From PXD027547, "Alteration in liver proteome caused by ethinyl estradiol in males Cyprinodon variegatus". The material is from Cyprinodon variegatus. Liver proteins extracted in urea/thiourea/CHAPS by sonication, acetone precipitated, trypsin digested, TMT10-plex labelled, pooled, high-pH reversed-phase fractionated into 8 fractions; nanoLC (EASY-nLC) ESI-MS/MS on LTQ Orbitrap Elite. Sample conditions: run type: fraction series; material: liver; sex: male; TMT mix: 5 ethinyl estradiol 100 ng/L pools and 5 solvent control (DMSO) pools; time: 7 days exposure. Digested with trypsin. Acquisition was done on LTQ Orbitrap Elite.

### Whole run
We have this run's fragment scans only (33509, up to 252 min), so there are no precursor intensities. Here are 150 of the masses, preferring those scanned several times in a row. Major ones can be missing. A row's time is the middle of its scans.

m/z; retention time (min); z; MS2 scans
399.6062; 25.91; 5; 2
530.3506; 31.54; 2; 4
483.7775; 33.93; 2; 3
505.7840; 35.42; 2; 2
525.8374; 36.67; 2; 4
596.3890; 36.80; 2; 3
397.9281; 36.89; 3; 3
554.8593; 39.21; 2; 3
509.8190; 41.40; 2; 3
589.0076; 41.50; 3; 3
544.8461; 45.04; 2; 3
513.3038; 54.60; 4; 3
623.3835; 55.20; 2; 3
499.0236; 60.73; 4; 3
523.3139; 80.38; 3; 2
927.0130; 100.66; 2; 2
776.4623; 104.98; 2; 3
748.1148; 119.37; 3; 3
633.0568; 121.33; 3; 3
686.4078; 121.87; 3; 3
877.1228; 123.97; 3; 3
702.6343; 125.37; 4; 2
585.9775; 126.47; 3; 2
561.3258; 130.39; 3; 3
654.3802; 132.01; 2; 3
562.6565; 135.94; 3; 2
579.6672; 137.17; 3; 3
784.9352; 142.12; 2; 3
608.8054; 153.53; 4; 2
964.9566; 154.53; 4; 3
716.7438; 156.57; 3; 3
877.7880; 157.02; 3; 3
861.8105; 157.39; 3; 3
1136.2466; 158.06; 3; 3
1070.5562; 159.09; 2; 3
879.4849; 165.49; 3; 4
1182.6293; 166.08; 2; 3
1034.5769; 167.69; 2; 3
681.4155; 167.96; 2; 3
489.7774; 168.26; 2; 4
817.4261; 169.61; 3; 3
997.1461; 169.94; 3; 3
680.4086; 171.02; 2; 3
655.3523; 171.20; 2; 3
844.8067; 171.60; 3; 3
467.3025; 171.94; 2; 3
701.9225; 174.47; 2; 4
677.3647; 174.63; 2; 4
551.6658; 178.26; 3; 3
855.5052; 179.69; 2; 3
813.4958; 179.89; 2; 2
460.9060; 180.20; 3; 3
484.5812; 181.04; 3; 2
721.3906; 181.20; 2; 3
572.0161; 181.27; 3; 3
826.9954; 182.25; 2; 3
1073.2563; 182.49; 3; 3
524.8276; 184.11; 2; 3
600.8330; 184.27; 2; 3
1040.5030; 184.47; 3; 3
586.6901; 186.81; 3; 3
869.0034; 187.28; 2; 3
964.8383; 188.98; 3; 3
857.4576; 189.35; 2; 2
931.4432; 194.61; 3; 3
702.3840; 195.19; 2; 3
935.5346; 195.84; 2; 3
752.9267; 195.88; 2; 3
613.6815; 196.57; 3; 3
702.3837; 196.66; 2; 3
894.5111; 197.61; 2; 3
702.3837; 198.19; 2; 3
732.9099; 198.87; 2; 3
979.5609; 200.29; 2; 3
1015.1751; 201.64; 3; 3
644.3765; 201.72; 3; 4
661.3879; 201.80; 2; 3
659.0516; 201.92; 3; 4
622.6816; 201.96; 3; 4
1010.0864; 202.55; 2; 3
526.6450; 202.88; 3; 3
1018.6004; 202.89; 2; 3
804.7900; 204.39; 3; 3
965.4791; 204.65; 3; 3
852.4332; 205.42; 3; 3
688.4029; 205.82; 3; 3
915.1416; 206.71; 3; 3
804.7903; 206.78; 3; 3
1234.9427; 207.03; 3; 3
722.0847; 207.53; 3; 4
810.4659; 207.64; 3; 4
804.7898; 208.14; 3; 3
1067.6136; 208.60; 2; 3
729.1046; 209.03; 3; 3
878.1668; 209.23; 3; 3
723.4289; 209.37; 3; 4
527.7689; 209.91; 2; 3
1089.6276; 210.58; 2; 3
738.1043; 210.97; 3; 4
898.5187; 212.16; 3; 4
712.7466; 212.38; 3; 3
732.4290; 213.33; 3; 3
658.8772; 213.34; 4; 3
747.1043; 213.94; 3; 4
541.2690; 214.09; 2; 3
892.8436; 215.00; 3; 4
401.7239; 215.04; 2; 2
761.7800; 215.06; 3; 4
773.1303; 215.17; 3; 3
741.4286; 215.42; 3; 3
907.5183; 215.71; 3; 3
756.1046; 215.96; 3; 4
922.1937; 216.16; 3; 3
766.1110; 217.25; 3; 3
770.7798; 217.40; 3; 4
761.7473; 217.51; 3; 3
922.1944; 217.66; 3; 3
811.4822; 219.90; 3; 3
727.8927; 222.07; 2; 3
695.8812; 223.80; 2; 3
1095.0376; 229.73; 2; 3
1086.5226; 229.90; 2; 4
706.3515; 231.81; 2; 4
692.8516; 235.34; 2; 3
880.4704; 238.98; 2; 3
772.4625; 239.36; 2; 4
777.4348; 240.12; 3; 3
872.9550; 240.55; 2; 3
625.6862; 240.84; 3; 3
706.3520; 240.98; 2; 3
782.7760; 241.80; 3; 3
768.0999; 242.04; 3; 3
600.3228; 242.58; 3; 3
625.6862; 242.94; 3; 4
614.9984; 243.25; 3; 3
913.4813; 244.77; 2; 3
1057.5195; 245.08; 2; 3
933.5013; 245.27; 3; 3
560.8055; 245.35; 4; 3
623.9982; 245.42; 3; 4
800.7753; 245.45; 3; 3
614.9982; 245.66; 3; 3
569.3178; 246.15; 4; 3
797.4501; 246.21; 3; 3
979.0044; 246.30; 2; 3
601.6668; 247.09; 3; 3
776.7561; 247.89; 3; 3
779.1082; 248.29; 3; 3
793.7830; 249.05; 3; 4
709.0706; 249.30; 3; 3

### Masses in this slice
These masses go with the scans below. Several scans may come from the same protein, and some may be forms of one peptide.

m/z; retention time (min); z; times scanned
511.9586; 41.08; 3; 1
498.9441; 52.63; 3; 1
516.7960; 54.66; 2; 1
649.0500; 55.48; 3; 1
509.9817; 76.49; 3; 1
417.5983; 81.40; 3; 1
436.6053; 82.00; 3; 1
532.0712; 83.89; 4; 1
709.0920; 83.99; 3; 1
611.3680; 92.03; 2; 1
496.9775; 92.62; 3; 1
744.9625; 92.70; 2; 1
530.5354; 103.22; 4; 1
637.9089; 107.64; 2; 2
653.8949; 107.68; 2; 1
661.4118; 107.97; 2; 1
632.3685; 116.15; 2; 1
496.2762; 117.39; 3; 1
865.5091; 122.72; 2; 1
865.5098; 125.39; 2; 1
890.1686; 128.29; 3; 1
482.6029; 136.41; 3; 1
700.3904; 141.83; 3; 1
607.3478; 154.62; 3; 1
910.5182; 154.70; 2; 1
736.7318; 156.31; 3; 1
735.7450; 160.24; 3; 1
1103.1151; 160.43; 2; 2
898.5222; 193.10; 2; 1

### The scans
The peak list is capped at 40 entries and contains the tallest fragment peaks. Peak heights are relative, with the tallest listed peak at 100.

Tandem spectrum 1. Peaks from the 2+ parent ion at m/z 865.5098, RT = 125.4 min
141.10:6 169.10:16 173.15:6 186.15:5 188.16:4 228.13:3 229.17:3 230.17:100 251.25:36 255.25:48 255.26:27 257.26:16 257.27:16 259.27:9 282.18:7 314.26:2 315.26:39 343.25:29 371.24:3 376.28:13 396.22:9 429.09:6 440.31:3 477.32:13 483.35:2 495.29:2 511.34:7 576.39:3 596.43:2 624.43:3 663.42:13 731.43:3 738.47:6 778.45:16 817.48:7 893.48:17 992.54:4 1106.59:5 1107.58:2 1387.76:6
Peak labels: 376.28 y(1) | 477.32 y(2) | 576.39 y(3) | 663.42 y(4) | 778.45 y(5) | 893.48 y(6) | 992.54 y(7) | 1106.59 y(8) | 1387.76 y(11) | 343.25 b(1) | 440.31 b(2) | 511.34 b(3) | 624.43 b(4) | 738.47 b(5) | 315.26 a(1) | 483.35 a(3) | 596.43 a(4) | 282.18 int. PAI | 396.22 int. PAIN | 495.29 int. PAINV | 230.17 intact tag
Putative peptide: (tmt)-IPAINVN(deam)DSVTK(tmt) (0.99)
Protein: adenosylhomocysteinase (A0A3Q2DK66)

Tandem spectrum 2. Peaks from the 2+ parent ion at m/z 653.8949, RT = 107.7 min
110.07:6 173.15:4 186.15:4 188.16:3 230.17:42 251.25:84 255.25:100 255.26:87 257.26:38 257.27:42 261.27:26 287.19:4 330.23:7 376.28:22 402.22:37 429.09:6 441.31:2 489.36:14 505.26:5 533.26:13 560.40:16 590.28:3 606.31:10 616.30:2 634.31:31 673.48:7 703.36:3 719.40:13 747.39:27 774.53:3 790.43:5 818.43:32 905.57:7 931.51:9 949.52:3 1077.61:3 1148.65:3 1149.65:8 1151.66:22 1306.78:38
Peak labels: 376.28 y(1) | 489.36 y(2) | 560.40 y(3) | 673.48 y(4) | 774.53 y(5) | 905.57 y(6) | 287.19 b(1) | 402.22 b(2) | 533.26 b(3) | 634.31 b(4) | 747.39 b(5) | 818.43 b(6) | 931.51 b(7) | 616.30 b(4)-H2O | 505.26 a(3) | 606.31 a(4) | 719.40 a(5) | 790.43 a(6) | 1306.78 parent | 230.17 intact tag
Putative peptide: (tmt)-GDMTLAIK(tmt) (0.99)
Protein: Hydroxysteroid dehydrogenase-like protein 2 (A0A3Q2CZ52)

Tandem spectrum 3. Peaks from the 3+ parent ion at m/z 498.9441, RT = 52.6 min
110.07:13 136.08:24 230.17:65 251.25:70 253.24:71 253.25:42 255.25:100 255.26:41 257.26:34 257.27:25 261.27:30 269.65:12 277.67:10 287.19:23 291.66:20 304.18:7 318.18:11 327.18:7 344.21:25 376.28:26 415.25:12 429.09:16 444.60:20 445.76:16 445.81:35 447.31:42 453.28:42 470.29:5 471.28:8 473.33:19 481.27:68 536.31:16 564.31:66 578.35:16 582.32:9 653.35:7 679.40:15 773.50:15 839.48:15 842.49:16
Peak labels: 376.28 y(1) | 447.31 y(2) | 578.35 y(3) | 679.40 y(4) | 344.21 b(1) | 481.27 b(2) | 582.32 b(3) | 291.66 b(3)++ | 653.35 b(4) | 327.18 b(4)++ | 564.31 b(3)-H2O | 318.18 b(4)-H2O++ | 453.28 a(2) | 110.07 imm H | 136.08 imm Y | 230.17 intact tag
Putative peptide: (tmt)-NHTAYTMAK(tmt) (0.99)
Protein: Hydroxysteroid dehydrogenase-like protein 2 (A0A3Q2CZ52)

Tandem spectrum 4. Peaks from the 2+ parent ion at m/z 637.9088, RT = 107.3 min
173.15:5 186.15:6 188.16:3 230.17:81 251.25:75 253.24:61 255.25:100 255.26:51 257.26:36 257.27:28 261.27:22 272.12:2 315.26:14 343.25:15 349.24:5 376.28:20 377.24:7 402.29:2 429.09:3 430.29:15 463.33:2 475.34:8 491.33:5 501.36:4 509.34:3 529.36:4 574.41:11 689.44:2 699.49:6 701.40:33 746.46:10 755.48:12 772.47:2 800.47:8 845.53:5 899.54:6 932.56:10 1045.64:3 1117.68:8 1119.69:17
Peak labels: 376.28 y(1) | 475.34 y(2) | 574.41 y(3) | 689.44 y(4) | 746.46 y(5) | 845.53 y(6) | 932.56 y(7) | 343.25 b(1) | 430.29 b(2) | 529.36 b(3) | 701.40 b(5) | 800.47 b(6) | 899.54 b(7) | 315.26 a(1) | 402.29 a(2) | 501.36 a(3) | 772.47 a(6) | 272.12 int. VGD | 230.17 intact tag
Putative peptide: (tmt)-LSVGDVVK(tmt) (0.99)
Protein: UDP-glucose ceramide glucosyltransferase-like 1 (A0A3Q2CD61)

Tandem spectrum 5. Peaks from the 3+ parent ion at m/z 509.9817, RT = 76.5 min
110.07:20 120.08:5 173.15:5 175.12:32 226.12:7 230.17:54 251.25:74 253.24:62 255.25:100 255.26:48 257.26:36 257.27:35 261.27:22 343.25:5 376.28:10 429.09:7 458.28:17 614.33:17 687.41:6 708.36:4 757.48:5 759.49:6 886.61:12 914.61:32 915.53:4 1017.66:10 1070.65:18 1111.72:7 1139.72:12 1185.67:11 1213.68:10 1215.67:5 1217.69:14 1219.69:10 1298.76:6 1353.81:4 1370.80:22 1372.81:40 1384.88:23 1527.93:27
Peak labels: 175.12 y(1) | 614.33 y(5) | 1070.65 y(7) | 1185.67 y(8) | 343.25 b(1) | 458.28 b(2) | 914.61 b(4) | 1139.72 b(6) | 1353.81 b(8) | 886.61 a(4) | 1111.72 a(6) | 1527.93 parent | 230.17 intact tag
Putative peptide: (tmt)-IN(deam)VK(tmt)PQVDR (0.98)
Protein: adenosylhomocysteinase (A0A3Q2DK66)

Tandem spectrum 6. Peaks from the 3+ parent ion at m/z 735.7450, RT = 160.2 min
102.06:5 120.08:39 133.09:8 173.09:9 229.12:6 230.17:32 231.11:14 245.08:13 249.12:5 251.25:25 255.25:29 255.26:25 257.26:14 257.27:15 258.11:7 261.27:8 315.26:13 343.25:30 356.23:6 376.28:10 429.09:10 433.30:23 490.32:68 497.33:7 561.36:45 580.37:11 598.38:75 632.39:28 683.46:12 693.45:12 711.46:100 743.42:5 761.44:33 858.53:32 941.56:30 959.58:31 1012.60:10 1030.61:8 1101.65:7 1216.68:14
Peak labels: 376.28 y(1) | 433.30 y(2) | 490.32 y(3) | 561.36 y(4) | 632.39 y(5) | 761.44 y(6) | 343.25 b(1) | 497.33 b(3) | 598.38 b(4) | 711.46 b(5) | 858.53 b(6) | 959.58 b(7) | 1030.61 b(8) | 1101.65 b(9) | 1216.68 b(10) | 743.42 y(6)-H2O | 580.37 b(4)-H2O | 693.45 b(5)-H2O | 941.56 b(7)-H2O | 1012.60 b(8)-H2O | 315.26 a(1) | 683.46 a(5) | 173.09 int. TA | 229.12 int. EV | 231.11 int. FT-H2O | 245.08 int. DE | 249.12 int. FT | 258.11 int. AAD | 102.06 imm E | 120.08 imm F | 230.17 intact tag
Putative peptide: (tmt)-LPGTIFTAADEVEAAGGK(tmt) (0.99)
Protein: Hydroxysteroid dehydrogenase-like protein 2 (A0A3Q2CZ52)

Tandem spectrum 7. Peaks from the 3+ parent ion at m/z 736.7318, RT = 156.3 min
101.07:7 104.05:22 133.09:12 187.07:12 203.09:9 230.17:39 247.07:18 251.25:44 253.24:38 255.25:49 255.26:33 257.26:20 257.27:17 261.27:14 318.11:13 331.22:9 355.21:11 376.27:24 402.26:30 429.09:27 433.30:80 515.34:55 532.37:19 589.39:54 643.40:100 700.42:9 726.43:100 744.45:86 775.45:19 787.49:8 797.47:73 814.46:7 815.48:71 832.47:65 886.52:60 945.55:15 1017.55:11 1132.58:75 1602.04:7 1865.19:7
Peak labels: 376.27 y(1) | 433.30 y(2) | 532.37 y(3) | 589.39 y(4) | 775.45 y(6) | 832.47 y(7) | 945.55 y(8) | 331.22 b(1) | 402.26 b(2) | 515.34 b(3) | 643.40 b(4) | 744.45 b(5) | 815.48 b(6) | 886.52 b(7) | 1017.55 b(8) | 1132.58 b(9) | 700.42 y(5)-H2O | 814.46 y(7)-H2O | 726.43 b(5)-H2O | 797.47 b(6)-H2O | 787.49 a(6) | 187.07 int. GE | 203.09 int. AM | 247.07 int. MD | 318.11 int. AMD | 101.07 imm Q | 104.05 imm M | 230.17 intact tag
Putative peptide: (tmt)-TAIQTAAMDMLGGEGVGK(tmt) (0.99)
Protein: Hydroxysteroid dehydrogenase-like protein 2 (A0A3Q2CZ52)

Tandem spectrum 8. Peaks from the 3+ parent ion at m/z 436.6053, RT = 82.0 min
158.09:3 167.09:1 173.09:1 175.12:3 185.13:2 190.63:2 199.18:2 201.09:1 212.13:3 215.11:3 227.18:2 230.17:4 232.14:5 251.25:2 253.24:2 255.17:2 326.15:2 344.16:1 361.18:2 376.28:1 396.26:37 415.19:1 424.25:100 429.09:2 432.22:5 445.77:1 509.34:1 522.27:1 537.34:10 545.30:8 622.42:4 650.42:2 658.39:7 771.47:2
Peak labels: 175.12 y(1) | 232.14 y(2) | 361.18 y(3) | 432.22 y(4) | 545.30 y(5) | 658.39 y(6) | 771.47 y(7) | 424.25 b(1) | 537.34 b(2) | 650.42 b(3) | 158.09 y(1)-NH3 | 215.11 y(2)-NH3 | 344.16 y(3)-NH3 | 415.19 y(4)-NH3 | 396.26 a(1) | 509.34 a(2) | 622.42 a(3) | 173.09 int. AE-CO | 185.13 int. LA | 199.18 int. II-CO | 201.09 int. AE | 227.18 int. II | 230.17 intact tag
Putative peptide: (tmt)-H(cam)IIILAEGR (0.90)
Protein: adenosylhomocysteinase (A0A3Q2DK66)

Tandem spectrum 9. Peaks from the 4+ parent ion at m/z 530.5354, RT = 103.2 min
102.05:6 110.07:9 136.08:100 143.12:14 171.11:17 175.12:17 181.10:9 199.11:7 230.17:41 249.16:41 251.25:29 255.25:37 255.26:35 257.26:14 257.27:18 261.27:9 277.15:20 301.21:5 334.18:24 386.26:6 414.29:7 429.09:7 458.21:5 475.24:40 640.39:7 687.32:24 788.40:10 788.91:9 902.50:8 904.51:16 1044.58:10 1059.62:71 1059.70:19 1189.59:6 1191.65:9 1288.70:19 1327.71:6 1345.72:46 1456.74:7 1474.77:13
Peak labels: 175.12 y(1) | 475.24 y(3) | 687.32 y(5) | 1044.58 y(6) | 1191.65 y(7) | 1288.70 y(8) | 1345.72 y(9) | 1474.77 y(10) | 277.15 b(2) | 334.18 b(3) | 458.21 y(3)-NH3 | 1327.71 y(9)-H2O | 1456.74 y(10)-H2O | 249.16 a(2) | 143.12 int. LG-CO | 171.11 int. LG | 181.10 int. PT-H2O | 199.11 int. PT | 102.05 imm E | 110.07 imm H | 136.08 imm Y | 230.17 intact tag
Putative peptide: YLGLPTEGPFK(tmt)PDHYR (0.99)
Protein: adenosylhomocysteinase (A0A3Q2DK66)

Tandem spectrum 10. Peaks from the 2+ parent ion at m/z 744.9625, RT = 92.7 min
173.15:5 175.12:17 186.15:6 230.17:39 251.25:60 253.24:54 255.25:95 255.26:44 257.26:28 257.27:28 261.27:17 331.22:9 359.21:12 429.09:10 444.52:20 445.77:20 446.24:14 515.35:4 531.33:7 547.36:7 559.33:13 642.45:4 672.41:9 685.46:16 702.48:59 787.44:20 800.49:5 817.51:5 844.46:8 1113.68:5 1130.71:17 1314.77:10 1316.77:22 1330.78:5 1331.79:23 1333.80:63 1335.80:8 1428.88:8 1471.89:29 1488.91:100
Peak labels: 175.12 y(1) | 702.48 y(4) | 817.51 y(5) | 1130.71 y(8) | 359.21 b(1) | 446.24 b(2) | 559.33 b(3) | 672.41 b(4) | 787.44 b(5) | 844.46 b(6) | 515.35 y(2)-NH3 | 685.46 y(4)-NH3 | 800.49 y(5)-NH3 | 1113.68 y(8)-NH3 | 331.22 a(1) | 531.33 a(3) | 1488.91 parent | 230.17 intact tag
Putative peptide: (tmt)-ESLIDGIK(tmt)R (0.55); or (tmt)-ESILDGLK(tmt)R (0.40)
Protein: adenosylhomocysteinase (A0A3Q2DK66)

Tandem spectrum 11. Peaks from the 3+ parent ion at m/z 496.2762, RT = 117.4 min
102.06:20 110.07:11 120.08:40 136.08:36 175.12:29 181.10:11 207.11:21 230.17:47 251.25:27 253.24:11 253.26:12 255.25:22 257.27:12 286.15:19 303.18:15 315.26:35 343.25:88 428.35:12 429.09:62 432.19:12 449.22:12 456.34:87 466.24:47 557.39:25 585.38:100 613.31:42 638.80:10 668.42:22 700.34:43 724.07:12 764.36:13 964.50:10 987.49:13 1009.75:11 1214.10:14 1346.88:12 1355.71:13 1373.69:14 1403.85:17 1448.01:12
Peak labels: 175.12 y(1) | 303.18 y(2) | 466.24 y(3) | 613.31 y(4) | 700.34 y(5) | 343.25 b(1) | 456.34 b(2) | 585.38 b(3) | 286.15 y(2)-NH3 | 449.22 y(3)-NH3 | 668.42 b(4)-H2O | 315.26 a(1) | 428.35 a(2) | 557.39 a(3) | 102.06 imm E | 120.08 imm F | 136.08 imm Y | 230.17 intact tag
Putative peptide: (tmt)-ILETTSFYQR (0.99)
Protein: UDP-glucose ceramide glucosyltransferase-like 1 (A0A3Q2CD61)

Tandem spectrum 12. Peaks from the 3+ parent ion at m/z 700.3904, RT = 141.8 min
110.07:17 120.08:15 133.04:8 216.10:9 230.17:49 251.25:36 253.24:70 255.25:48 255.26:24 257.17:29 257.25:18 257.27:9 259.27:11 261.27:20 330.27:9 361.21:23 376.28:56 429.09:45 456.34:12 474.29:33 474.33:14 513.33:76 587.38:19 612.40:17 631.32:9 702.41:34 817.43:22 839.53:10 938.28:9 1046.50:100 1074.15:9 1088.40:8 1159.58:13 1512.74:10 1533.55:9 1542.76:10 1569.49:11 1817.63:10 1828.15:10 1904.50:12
Peak labels: 376.28 y(1) | 513.33 y(2) | 257.17 y(2)++ | 612.40 y(3) | 839.53 y(5) | 361.21 b(1) | 474.29 b(2) | 587.38 b(3) | 702.41 b(4) | 817.43 b(5) | 1046.50 b(8) | 1159.58 b(9) | 216.10 int. TN | 110.07 imm H | 230.17 intact tag
Putative peptide: (tmt)-MILDDGGDLTNLVHK(tmt) (0.99)
Protein: adenosylhomocysteinase (A0A3Q2DK66)

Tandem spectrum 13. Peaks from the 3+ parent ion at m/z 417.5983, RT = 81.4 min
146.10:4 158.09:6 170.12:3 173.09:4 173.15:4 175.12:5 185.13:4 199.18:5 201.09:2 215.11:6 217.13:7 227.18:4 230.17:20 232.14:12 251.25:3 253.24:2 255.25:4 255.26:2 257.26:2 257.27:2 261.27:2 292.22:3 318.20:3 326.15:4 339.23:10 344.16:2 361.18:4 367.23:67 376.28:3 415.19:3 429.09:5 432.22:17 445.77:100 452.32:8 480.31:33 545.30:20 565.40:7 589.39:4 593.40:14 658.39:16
Relative to scan 8, the neutral mass is about 57.02 Da lighter. Recurring here: scan 8's y(1), y(2), y(3), y(4), y(5) and y(6). Shifted by that mass: that scan's b(1) to 367.23, b(2) to 480.31, b(3) to 593.40.
Peak labels: 175.12 y(1) | 232.14 y(2) | 361.18 y(3) | 432.22 y(4) | 545.30 y(5) | 658.39 y(6) | 367.23 b(1) | 480.31 b(2) | 593.40 b(3) | 158.09 y(1)-NH3 | 215.11 y(2)-NH3 | 344.16 y(3)-NH3 | 415.19 y(4)-NH3 | 339.23 a(1) | 452.32 a(2) | 565.40 a(3) | 173.09 int. AE-CO | 185.13 int. LA | 199.18 int. II-CO | 201.09 int. AE | 227.18 int. II | 230.17 intact tag
Putative peptide: (tmt)-HIIILAEGR (0.99)
Protein: adenosylhomocysteinase (A0A3Q2DK66)

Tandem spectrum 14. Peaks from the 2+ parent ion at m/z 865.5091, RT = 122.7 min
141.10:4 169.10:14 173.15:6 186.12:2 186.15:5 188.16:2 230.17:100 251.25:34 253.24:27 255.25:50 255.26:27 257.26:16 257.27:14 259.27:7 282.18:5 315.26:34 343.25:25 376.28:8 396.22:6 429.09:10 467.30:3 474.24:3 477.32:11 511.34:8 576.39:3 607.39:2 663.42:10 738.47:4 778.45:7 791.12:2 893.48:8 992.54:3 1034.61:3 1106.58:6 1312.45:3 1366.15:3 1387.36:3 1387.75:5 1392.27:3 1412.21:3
Same precursor as scan 1, but 3 min earlier. Shared peaks include that scan's y(2), y(3), y(4), y(5), y(6), y(7), y(8) and y(11).
Peak labels: 376.28 y(1) | 477.32 y(2) | 576.39 y(3) | 663.42 y(4) | 778.45 y(5) | 893.48 y(6) | 992.54 y(7) | 1106.58 y(8) | 1387.75 y(11) | 343.25 b(1) | 511.34 b(3) | 738.47 b(5) | 315.26 a(1) | 282.18 int. PAI | 396.22 int. PAIN | 230.17 intact tag
Putative peptide: (tmt)-IPAINVN(deam)DSVTK(tmt) (0.99)
Protein: adenosylhomocysteinase (A0A3Q2DK66)

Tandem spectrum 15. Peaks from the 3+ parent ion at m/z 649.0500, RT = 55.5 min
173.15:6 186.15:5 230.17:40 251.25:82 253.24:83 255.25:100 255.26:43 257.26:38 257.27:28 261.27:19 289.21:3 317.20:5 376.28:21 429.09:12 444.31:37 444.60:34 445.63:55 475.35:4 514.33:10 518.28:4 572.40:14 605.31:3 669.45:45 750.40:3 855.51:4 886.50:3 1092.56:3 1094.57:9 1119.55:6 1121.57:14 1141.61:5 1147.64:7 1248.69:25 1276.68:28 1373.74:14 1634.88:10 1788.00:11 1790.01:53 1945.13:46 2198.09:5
Peak labels: 376.28 y(1) | 475.35 y(2) | 572.40 y(3) | 669.45 y(4) | 855.51 y(6) | 317.20 b(1) | 518.28 b(4) | 605.31 b(5) | 1147.64 b(9) | 1276.68 b(10) | 1373.74 b(11) | 289.21 a(1) | 1248.69 a(10) | 1945.13 parent | 230.17 intact tag
Putative peptide: (tmt)-SGSGSAGK(tmt)GEPPVK(tmt) (0.99)
Protein: Hydroxysteroid dehydrogenase-like protein 2 (A0A3Q2CZ52)

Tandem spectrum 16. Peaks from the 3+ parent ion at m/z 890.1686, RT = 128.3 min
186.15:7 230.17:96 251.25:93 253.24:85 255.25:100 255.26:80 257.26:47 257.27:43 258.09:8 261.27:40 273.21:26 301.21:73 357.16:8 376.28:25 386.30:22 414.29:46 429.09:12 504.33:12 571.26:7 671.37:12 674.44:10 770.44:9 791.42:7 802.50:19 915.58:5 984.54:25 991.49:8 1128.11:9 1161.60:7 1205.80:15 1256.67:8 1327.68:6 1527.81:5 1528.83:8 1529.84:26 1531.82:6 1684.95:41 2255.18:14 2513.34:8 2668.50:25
Peak labels: 376.28 y(1) | 504.33 y(2) | 674.44 y(4) | 802.50 y(6) | 915.58 y(7) | 1684.95 y(13) | 2255.18 y(18) | 1128.11 y(18)++ | 301.21 b(1) | 414.29 b(2) | 671.37 b(4) | 770.44 b(5) | 984.54 b(7) | 273.21 a(1) | 386.30 a(2) | 2668.50 parent | 357.16 int. PC(cam)V | 571.26 int. PC(cam)VVD | 230.17 intact tag
Putative peptide: (tmt)-ALPC(cam)VVDIRDEQQIGAAVQK(tmt) (0.99)
Protein: Hydroxysteroid dehydrogenase-like protein 2 (A0A3Q2CZ52)

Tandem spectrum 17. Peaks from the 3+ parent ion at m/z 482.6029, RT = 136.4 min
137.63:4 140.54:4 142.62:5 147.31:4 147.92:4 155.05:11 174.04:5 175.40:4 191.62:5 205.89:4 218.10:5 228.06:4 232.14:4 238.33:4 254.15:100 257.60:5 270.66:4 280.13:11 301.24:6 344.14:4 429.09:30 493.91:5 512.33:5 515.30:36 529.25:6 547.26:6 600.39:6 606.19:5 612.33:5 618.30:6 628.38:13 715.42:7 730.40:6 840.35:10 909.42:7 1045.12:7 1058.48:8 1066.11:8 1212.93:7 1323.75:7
Peak labels: 232.14 y(2) | 547.26 y(4) | 618.30 y(5) | 515.30 b(3) | 628.38 b(4) | 715.42 b(5) | 529.25 y(4)-H2O | 301.24 a(1) | 600.39 a(4)
Putative peptide: (tmt)-VADISLAEWGR (0.99)
Protein: adenosylhomocysteinase (A0A3Q2DK66)

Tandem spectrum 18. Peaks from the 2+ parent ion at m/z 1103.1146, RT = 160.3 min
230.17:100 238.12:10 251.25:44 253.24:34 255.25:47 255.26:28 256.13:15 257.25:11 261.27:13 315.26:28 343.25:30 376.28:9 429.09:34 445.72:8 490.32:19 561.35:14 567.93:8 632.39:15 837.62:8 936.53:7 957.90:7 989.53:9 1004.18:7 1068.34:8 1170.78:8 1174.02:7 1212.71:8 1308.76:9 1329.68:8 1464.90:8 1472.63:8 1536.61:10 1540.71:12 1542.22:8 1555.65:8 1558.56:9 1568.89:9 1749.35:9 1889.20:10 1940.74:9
Same neutral mass as scan 6, in a different charge state and at about the same time. Shared peaks include scan 6's b(1), y(1), y(3), y(4) and y(5).
Peak labels: 376.28 y(1) | 490.32 y(3) | 561.35 y(4) | 632.39 y(5) | 343.25 b(1) | 1329.68 y(12)-H2O | 315.26 a(1) | 238.12 int. PGT-H2O | 256.13 int. PGT | 230.17 intact tag
Putative peptide: (tmt)-LPGTIFTAADEVEAAGGK(tmt) (0.90)
Protein: Hydroxysteroid dehydrogenase-like protein 2 (A0A3Q2CZ52)

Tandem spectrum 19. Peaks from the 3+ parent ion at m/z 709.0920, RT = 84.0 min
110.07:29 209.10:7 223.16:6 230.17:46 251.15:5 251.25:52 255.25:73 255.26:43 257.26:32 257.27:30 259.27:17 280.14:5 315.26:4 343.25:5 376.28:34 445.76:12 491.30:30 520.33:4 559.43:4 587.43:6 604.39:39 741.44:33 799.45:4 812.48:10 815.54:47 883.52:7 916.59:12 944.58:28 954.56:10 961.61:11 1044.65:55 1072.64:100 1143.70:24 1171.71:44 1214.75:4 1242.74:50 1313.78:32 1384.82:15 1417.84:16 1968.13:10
Peak labels: 376.28 y(1) | 491.30 y(2) | 604.39 y(3) | 741.44 y(4) | 812.48 y(5) | 883.52 y(6) | 954.56 y(7) | 587.43 b(1) | 815.54 b(3) | 944.58 b(4) | 1072.64 b(5) | 1171.71 b(6) | 1242.74 b(7) | 1313.78 b(8) | 1384.82 b(9) | 559.43 a(1) | 916.59 a(4) | 1044.65 a(5) | 1214.75 a(7) | 209.10 int. AH | 223.16 int. HL-CO | 251.15 int. HL | 280.14 int. AAH | 110.07 imm H | 230.17 intact tag
Putative peptide: (tmt)-K(tmt)LDEQVAAAHLDK(tmt) (0.99)
Protein: adenosylhomocysteinase (A0A3Q2DK66)

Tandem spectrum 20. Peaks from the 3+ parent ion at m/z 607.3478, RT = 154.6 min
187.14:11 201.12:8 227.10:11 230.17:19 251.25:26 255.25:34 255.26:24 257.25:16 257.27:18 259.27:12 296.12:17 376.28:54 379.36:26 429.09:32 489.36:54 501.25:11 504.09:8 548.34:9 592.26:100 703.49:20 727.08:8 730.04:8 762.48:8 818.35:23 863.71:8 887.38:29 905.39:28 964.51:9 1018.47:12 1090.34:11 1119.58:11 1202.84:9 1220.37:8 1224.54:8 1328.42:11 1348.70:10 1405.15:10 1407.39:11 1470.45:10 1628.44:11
Peak labels: 376.28 y(1) | 489.36 y(2) | 703.49 y(4) | 592.26 b(3) | 818.35 b(5) | 905.39 b(6) | 1018.47 b(7) | 887.38 b(6)-H2O | 201.12 int. SL | 227.10 int. PE | 230.17 intact tag
Putative peptide: (tmt)-SC(cam)DPESLVTLLK(tmt) (0.99)
Protein: UDP-glucose ceramide glucosyltransferase-like 1 (A0A3Q2CD61)

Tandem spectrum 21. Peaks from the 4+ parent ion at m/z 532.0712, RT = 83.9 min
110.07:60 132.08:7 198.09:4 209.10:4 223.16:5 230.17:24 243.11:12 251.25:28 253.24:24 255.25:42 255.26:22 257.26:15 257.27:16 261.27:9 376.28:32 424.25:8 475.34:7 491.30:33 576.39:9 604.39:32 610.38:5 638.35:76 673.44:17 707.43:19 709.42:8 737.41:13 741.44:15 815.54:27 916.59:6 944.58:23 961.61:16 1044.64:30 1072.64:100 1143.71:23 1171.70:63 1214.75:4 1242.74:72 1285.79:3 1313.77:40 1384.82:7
Same neutral mass as scan 19, at another charge and at about the same time. Recurring here: scan 19's b(6), b(7), b(8), b(9), y(1), y(2), y(3) and y(4).
Peak labels: 376.28 y(1) | 491.30 y(2) | 604.39 y(3) | 741.44 y(4) | 815.54 b(3) | 944.58 b(4) | 1072.64 b(5) | 1171.70 b(6) | 1242.74 b(7) | 1313.77 b(8) | 1384.82 b(9) | 916.59 a(4) | 1044.64 a(5) | 1143.71 a(6) | 1214.75 a(7) | 1285.79 a(8) | 209.10 int. AH | 110.07 imm H | 230.17 intact tag
Putative peptide: (tmt)-K(tmt)LDEQVAAAHLDK(tmt) (0.99)
Protein: adenosylhomocysteinase (A0A3Q2DK66)

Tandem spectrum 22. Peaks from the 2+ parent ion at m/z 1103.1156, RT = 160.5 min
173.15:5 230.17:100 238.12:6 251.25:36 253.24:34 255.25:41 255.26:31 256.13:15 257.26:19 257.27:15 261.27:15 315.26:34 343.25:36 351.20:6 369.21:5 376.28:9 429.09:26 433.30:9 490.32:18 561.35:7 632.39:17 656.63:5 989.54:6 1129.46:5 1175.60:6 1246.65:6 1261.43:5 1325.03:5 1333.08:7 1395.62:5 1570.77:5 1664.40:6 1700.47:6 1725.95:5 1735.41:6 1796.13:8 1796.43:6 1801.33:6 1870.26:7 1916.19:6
Same precursor as scan 18 and at about the same time. The peaks in common include scan 18's b(1), y(1), y(3), y(4) and y(5).
Peak labels: 376.28 y(1) | 433.30 y(2) | 490.32 y(3) | 561.35 y(4) | 632.39 y(5) | 989.54 y(8) | 1175.60 y(10) | 1246.65 y(11) | 343.25 b(1) | 315.26 a(1) | 238.12 int. PGT-H2O | 256.13 int. PGT | 369.21 int. PGTI | 230.17 intact tag
Putative peptide: (tmt)-LPGTIFTAADEVEAAGGK(tmt) (0.99)
Protein: Hydroxysteroid dehydrogenase-like protein 2 (A0A3Q2CZ52)

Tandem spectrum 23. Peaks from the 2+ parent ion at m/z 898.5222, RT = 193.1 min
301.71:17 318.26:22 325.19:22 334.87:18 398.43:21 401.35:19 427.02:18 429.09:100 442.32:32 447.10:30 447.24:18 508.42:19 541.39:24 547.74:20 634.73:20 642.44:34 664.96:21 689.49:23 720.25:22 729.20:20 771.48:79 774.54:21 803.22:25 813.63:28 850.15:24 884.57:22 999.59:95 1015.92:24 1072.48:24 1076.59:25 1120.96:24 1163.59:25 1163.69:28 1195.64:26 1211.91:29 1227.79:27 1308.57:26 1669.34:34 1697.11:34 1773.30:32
Peak labels: 442.32 b(2) | 541.39 b(3) | 642.44 b(4) | 771.48 b(5) | 884.57 b(6) | 999.59 b(7) | 325.19 int. PIN
Putative peptide: (tmt)-VIVTEIDPINALQAA (0.80)
Protein: adenosylhomocysteinase (A0A3Q2DK66), if the peptide is right

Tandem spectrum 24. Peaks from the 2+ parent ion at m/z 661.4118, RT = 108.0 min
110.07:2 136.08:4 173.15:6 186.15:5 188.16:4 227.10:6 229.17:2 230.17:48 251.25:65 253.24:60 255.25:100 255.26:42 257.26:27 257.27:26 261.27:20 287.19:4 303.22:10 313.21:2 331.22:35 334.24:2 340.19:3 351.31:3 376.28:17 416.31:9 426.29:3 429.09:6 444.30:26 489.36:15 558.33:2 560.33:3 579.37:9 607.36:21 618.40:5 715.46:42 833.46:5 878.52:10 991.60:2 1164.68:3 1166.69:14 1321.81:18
Peak labels: 376.28 y(1) | 489.36 y(2) | 618.40 y(3) | 715.46 y(4) | 878.52 y(5) | 991.60 y(6) | 331.22 b(1) | 444.30 b(2) | 607.36 b(3) | 833.46 b(5) | 426.29 b(2)-H2O | 303.22 a(1) | 416.31 a(2) | 579.37 a(3) | 1321.81 parent | 340.19 int. PEL | 136.08 imm Y | 230.17 intact tag
Putative peptide: (tmt)-TLYPELK(tmt) (0.99)
Protein: UDP-glucose ceramide glucosyltransferase-like 1 (A0A3Q2CD61)

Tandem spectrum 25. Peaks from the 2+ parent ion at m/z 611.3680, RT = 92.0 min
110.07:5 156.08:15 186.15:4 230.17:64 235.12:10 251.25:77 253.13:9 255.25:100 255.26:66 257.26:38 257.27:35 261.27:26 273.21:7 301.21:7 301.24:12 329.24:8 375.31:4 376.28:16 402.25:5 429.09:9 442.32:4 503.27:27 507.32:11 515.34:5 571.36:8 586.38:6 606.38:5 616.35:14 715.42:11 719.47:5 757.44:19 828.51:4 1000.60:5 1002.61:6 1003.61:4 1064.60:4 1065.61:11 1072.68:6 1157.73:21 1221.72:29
Peak labels: 376.28 y(1) | 507.32 y(2) | 606.38 y(3) | 719.47 y(4) | 301.21 b(1) | 503.27 b(3) | 616.35 b(4) | 715.42 b(5) | 273.21 a(1) | 1221.72 parent | 230.17 intact tag
Putative peptide: (tmt)-ASDLVMK(tmt) (0.80)
Protein: UDP-glucose ceramide glucosyltransferase-like 1 (A0A3Q2CD61), if the peptide is right

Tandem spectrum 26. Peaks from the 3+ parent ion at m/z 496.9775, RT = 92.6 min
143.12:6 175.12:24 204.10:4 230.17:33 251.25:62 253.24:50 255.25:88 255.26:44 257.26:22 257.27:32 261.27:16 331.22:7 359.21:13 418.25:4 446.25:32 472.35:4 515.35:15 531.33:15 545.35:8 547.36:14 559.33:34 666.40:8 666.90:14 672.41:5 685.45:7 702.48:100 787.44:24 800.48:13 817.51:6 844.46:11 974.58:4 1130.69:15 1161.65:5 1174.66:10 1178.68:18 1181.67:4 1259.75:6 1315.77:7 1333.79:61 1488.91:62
Peak labels: 175.12 y(1) | 702.48 y(4) | 817.51 y(5) | 359.21 b(1) | 446.25 b(2) | 559.33 b(3) | 672.41 b(4) | 787.44 b(5) | 844.46 b(6) | 515.35 y(2)-NH3 | 685.45 y(4)-NH3 | 800.48 y(5)-NH3 | 331.22 a(1) | 418.25 a(2) | 531.33 a(3) | 1488.91 parent | 230.17 intact tag
Putative peptide: (tmt)-ESLIDGIK(tmt)R (0.55); or (tmt)-ESILDGLK(tmt)R (0.40)
Protein: adenosylhomocysteinase (A0A3Q2DK66)

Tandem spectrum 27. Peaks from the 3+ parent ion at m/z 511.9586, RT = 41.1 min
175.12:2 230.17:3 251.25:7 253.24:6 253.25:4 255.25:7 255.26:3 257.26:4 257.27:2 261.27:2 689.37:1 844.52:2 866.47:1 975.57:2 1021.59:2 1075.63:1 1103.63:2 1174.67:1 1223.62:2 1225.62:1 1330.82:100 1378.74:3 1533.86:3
Peak labels: none made
Putative peptide: no reliable match

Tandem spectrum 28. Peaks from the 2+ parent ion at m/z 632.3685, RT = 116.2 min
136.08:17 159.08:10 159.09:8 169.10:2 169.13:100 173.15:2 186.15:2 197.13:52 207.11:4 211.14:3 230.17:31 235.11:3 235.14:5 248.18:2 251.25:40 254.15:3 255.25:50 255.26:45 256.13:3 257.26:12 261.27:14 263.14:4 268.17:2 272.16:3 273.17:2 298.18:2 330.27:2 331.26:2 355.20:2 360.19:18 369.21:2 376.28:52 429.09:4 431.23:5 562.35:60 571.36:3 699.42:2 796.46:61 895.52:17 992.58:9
Peak labels: 376.28 y(1) | 562.35 y(2) | 796.46 y(4) | 895.52 y(5) | 992.58 y(6) | 159.08 b(2) | 272.16 b(3) | 369.21 b(4) | 254.15 b(3)-H2O | 268.17 int. GIP | 360.19 int. PVY | 431.23 int. PVYA | 136.08 imm Y | 159.09 imm W | 230.17 intact tag
Putative peptide: TGIPVYAWK(tmt) (0.99)
Protein: adenosylhomocysteinase (A0A3Q2DK66)

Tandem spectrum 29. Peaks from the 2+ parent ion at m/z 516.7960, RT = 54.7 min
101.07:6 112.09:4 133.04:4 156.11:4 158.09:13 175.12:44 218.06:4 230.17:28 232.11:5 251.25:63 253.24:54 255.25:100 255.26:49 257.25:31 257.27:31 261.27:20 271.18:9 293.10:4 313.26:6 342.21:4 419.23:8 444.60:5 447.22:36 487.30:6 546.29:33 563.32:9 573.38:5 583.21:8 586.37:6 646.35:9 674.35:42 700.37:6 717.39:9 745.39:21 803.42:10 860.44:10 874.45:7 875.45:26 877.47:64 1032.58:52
Peak labels: 175.12 y(1) | 487.30 y(4) | 586.37 y(5) | 447.22 b(2) | 546.29 b(3) | 674.35 b(4) | 745.39 b(5) | 158.09 y(1)-NH3 | 271.18 y(2)-NH3 | 342.21 y(3)-NH3 | 419.23 a(2) | 646.35 a(4) | 717.39 a(5) | 1032.58 parent | 101.07 imm Q | 112.09 imm R-NH3 | 133.04 imm C(cam) | 230.17 intact tag
Putative peptide: (tmt)-GC(cam)VQALR (0.98)
Protein: adenosylhomocysteinase (A0A3Q2DK66)

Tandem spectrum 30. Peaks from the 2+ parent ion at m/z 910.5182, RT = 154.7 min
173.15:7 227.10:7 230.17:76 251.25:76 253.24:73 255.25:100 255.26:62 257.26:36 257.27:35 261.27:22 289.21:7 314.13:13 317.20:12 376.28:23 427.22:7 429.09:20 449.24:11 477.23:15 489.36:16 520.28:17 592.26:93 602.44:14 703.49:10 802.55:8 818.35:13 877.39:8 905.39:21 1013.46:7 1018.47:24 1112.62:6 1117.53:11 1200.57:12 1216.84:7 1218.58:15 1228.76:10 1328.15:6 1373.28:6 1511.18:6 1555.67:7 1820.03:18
The same neutral mass as scan 20, at another charge and at about the same time. Recurring here: that scan's b(3), b(5), b(6), b(7), y(1), y(2) and y(4).
Peak labels: 376.28 y(1) | 489.36 y(2) | 602.44 y(3) | 703.49 y(4) | 802.55 y(5) | 1228.76 y(9) | 317.20 b(1) | 477.23 b(2) | 592.26 b(3) | 818.35 b(5) | 905.39 b(6) | 1018.47 b(7) | 1117.53 b(8) | 1218.58 b(9) | 1200.57 b(9)-H2O | 289.21 a(1) | 449.24 a(2) | 877.39 a(6) | 1820.03 parent | 314.13 int. PES | 427.22 int. PESL | 230.17 intact tag
Putative peptide: (tmt)-SC(cam)DPESLVTLLK(tmt) (0.99)
Protein: UDP-glucose ceramide glucosyltransferase-like 1 (A0A3Q2CD61)

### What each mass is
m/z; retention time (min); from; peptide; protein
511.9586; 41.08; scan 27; unknown; -
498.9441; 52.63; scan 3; (tmt)-NHTAYTMAK(tmt); Hydroxysteroid dehydrogenase-like protein 2 (A0A3Q2CZ52)
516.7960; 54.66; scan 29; (tmt)-GC(cam)VQALR; adenosylhomocysteinase (A0A3Q2DK66)
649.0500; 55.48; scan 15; (tmt)-SGSGSAGK(tmt)GEPPVK(tmt); Hydroxysteroid dehydrogenase-like protein 2 (A0A3Q2CZ52)
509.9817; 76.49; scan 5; (tmt)-IN(deam)VK(tmt)PQVDR; adenosylhomocysteinase (A0A3Q2DK66)
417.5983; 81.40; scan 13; (tmt)-HIIILAEGR; adenosylhomocysteinase (A0A3Q2DK66)
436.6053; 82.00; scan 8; (tmt)-H(cam)IIILAEGR; adenosylhomocysteinase (A0A3Q2DK66)
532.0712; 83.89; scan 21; (tmt)-K(tmt)LDEQVAAAHLDK(tmt); adenosylhomocysteinase (A0A3Q2DK66)
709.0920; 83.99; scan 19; (tmt)-K(tmt)LDEQVAAAHLDK(tmt); adenosylhomocysteinase (A0A3Q2DK66)
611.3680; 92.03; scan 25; (tmt)-ASDLVMK(tmt) (uncertain); UDP-glucose ceramide glucosyltransferase-like 1 (A0A3Q2CD61), if the peptide is right
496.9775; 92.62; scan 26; (tmt)-ESLIDGIK(tmt)R (I or L uncertain); adenosylhomocysteinase (A0A3Q2DK66)
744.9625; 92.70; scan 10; (tmt)-ESLIDGIK(tmt)R (I or L uncertain); adenosylhomocysteinase (A0A3Q2DK66)
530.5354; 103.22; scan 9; YLGLPTEGPFK(tmt)PDHYR; adenosylhomocysteinase (A0A3Q2DK66)
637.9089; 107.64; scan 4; (tmt)-LSVGDVVK(tmt); UDP-glucose ceramide glucosyltransferase-like 1 (A0A3Q2CD61)
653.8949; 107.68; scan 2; (tmt)-GDMTLAIK(tmt); Hydroxysteroid dehydrogenase-like protein 2 (A0A3Q2CZ52)
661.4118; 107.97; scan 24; (tmt)-TLYPELK(tmt); UDP-glucose ceramide glucosyltransferase-like 1 (A0A3Q2CD61)
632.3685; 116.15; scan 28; TGIPVYAWK(tmt); adenosylhomocysteinase (A0A3Q2DK66)
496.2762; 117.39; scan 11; (tmt)-ILETTSFYQR; UDP-glucose ceramide glucosyltransferase-like 1 (A0A3Q2CD61)
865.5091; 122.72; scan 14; (tmt)-IPAINVN(deam)DSVTK(tmt); adenosylhomocysteinase (A0A3Q2DK66)
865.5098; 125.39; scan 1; (tmt)-IPAINVN(deam)DSVTK(tmt); adenosylhomocysteinase (A0A3Q2DK66)
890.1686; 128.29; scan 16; (tmt)-ALPC(cam)VVDIRDEQQIGAAVQK(tmt); Hydroxysteroid dehydrogenase-like protein 2 (A0A3Q2CZ52)
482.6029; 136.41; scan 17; (tmt)-VADISLAEWGR; adenosylhomocysteinase (A0A3Q2DK66)
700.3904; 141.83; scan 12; (tmt)-MILDDGGDLTNLVHK(tmt); adenosylhomocysteinase (A0A3Q2DK66)
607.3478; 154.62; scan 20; (tmt)-SC(cam)DPESLVTLLK(tmt); UDP-glucose ceramide glucosyltransferase-like 1 (A0A3Q2CD61)
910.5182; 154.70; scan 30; (tmt)-SC(cam)DPESLVTLLK(tmt); UDP-glucose ceramide glucosyltransferase-like 1 (A0A3Q2CD61)
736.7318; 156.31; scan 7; (tmt)-TAIQTAAMDMLGGEGVGK(tmt); Hydroxysteroid dehydrogenase-like protein 2 (A0A3Q2CZ52)
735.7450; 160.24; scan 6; (tmt)-LPGTIFTAADEVEAAGGK(tmt); Hydroxysteroid dehydrogenase-like protein 2 (A0A3Q2CZ52)
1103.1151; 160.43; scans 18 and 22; (tmt)-LPGTIFTAADEVEAAGGK(tmt); Hydroxysteroid dehydrogenase-like protein 2 (A0A3Q2CZ52)
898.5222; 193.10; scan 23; (tmt)-VIVTEIDPINALQAA (uncertain); adenosylhomocysteinase (A0A3Q2DK66), if the peptide is right

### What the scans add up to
- Scans 1, 5, 8, 9, 10, 12, 13, 14, 17, 19, 21, 26, 28 and 29: 10 peptides of adenosylhomocysteinase (A0A3Q2DK66). These scans cover residues 9-19, 95-103, 128-142, 176-187, 198-206, 228-234, 320-328, 336-344, 390-402 and 417-432 of its 433 residues. Scan 23 may belong here too.
- Scans 2, 3, 6, 7, 15, 16, 18 and 22: 6 peptides of Hydroxysteroid dehydrogenase-like protein 2 (A0A3Q2CZ52). These scans cover residues 50-87, 164-172, 199-216, 349-362 and 397-404 of its 417 residues.
- Scans 4, 11, 20, 24 and 30: 4 peptides of UDP-glucose ceramide glucosyltransferase-like 1 (A0A3Q2CD61). These scans cover residues 147-158, 281-287, 573-580 and 648-657 of its 1528 residues. Scan 25 may belong here too.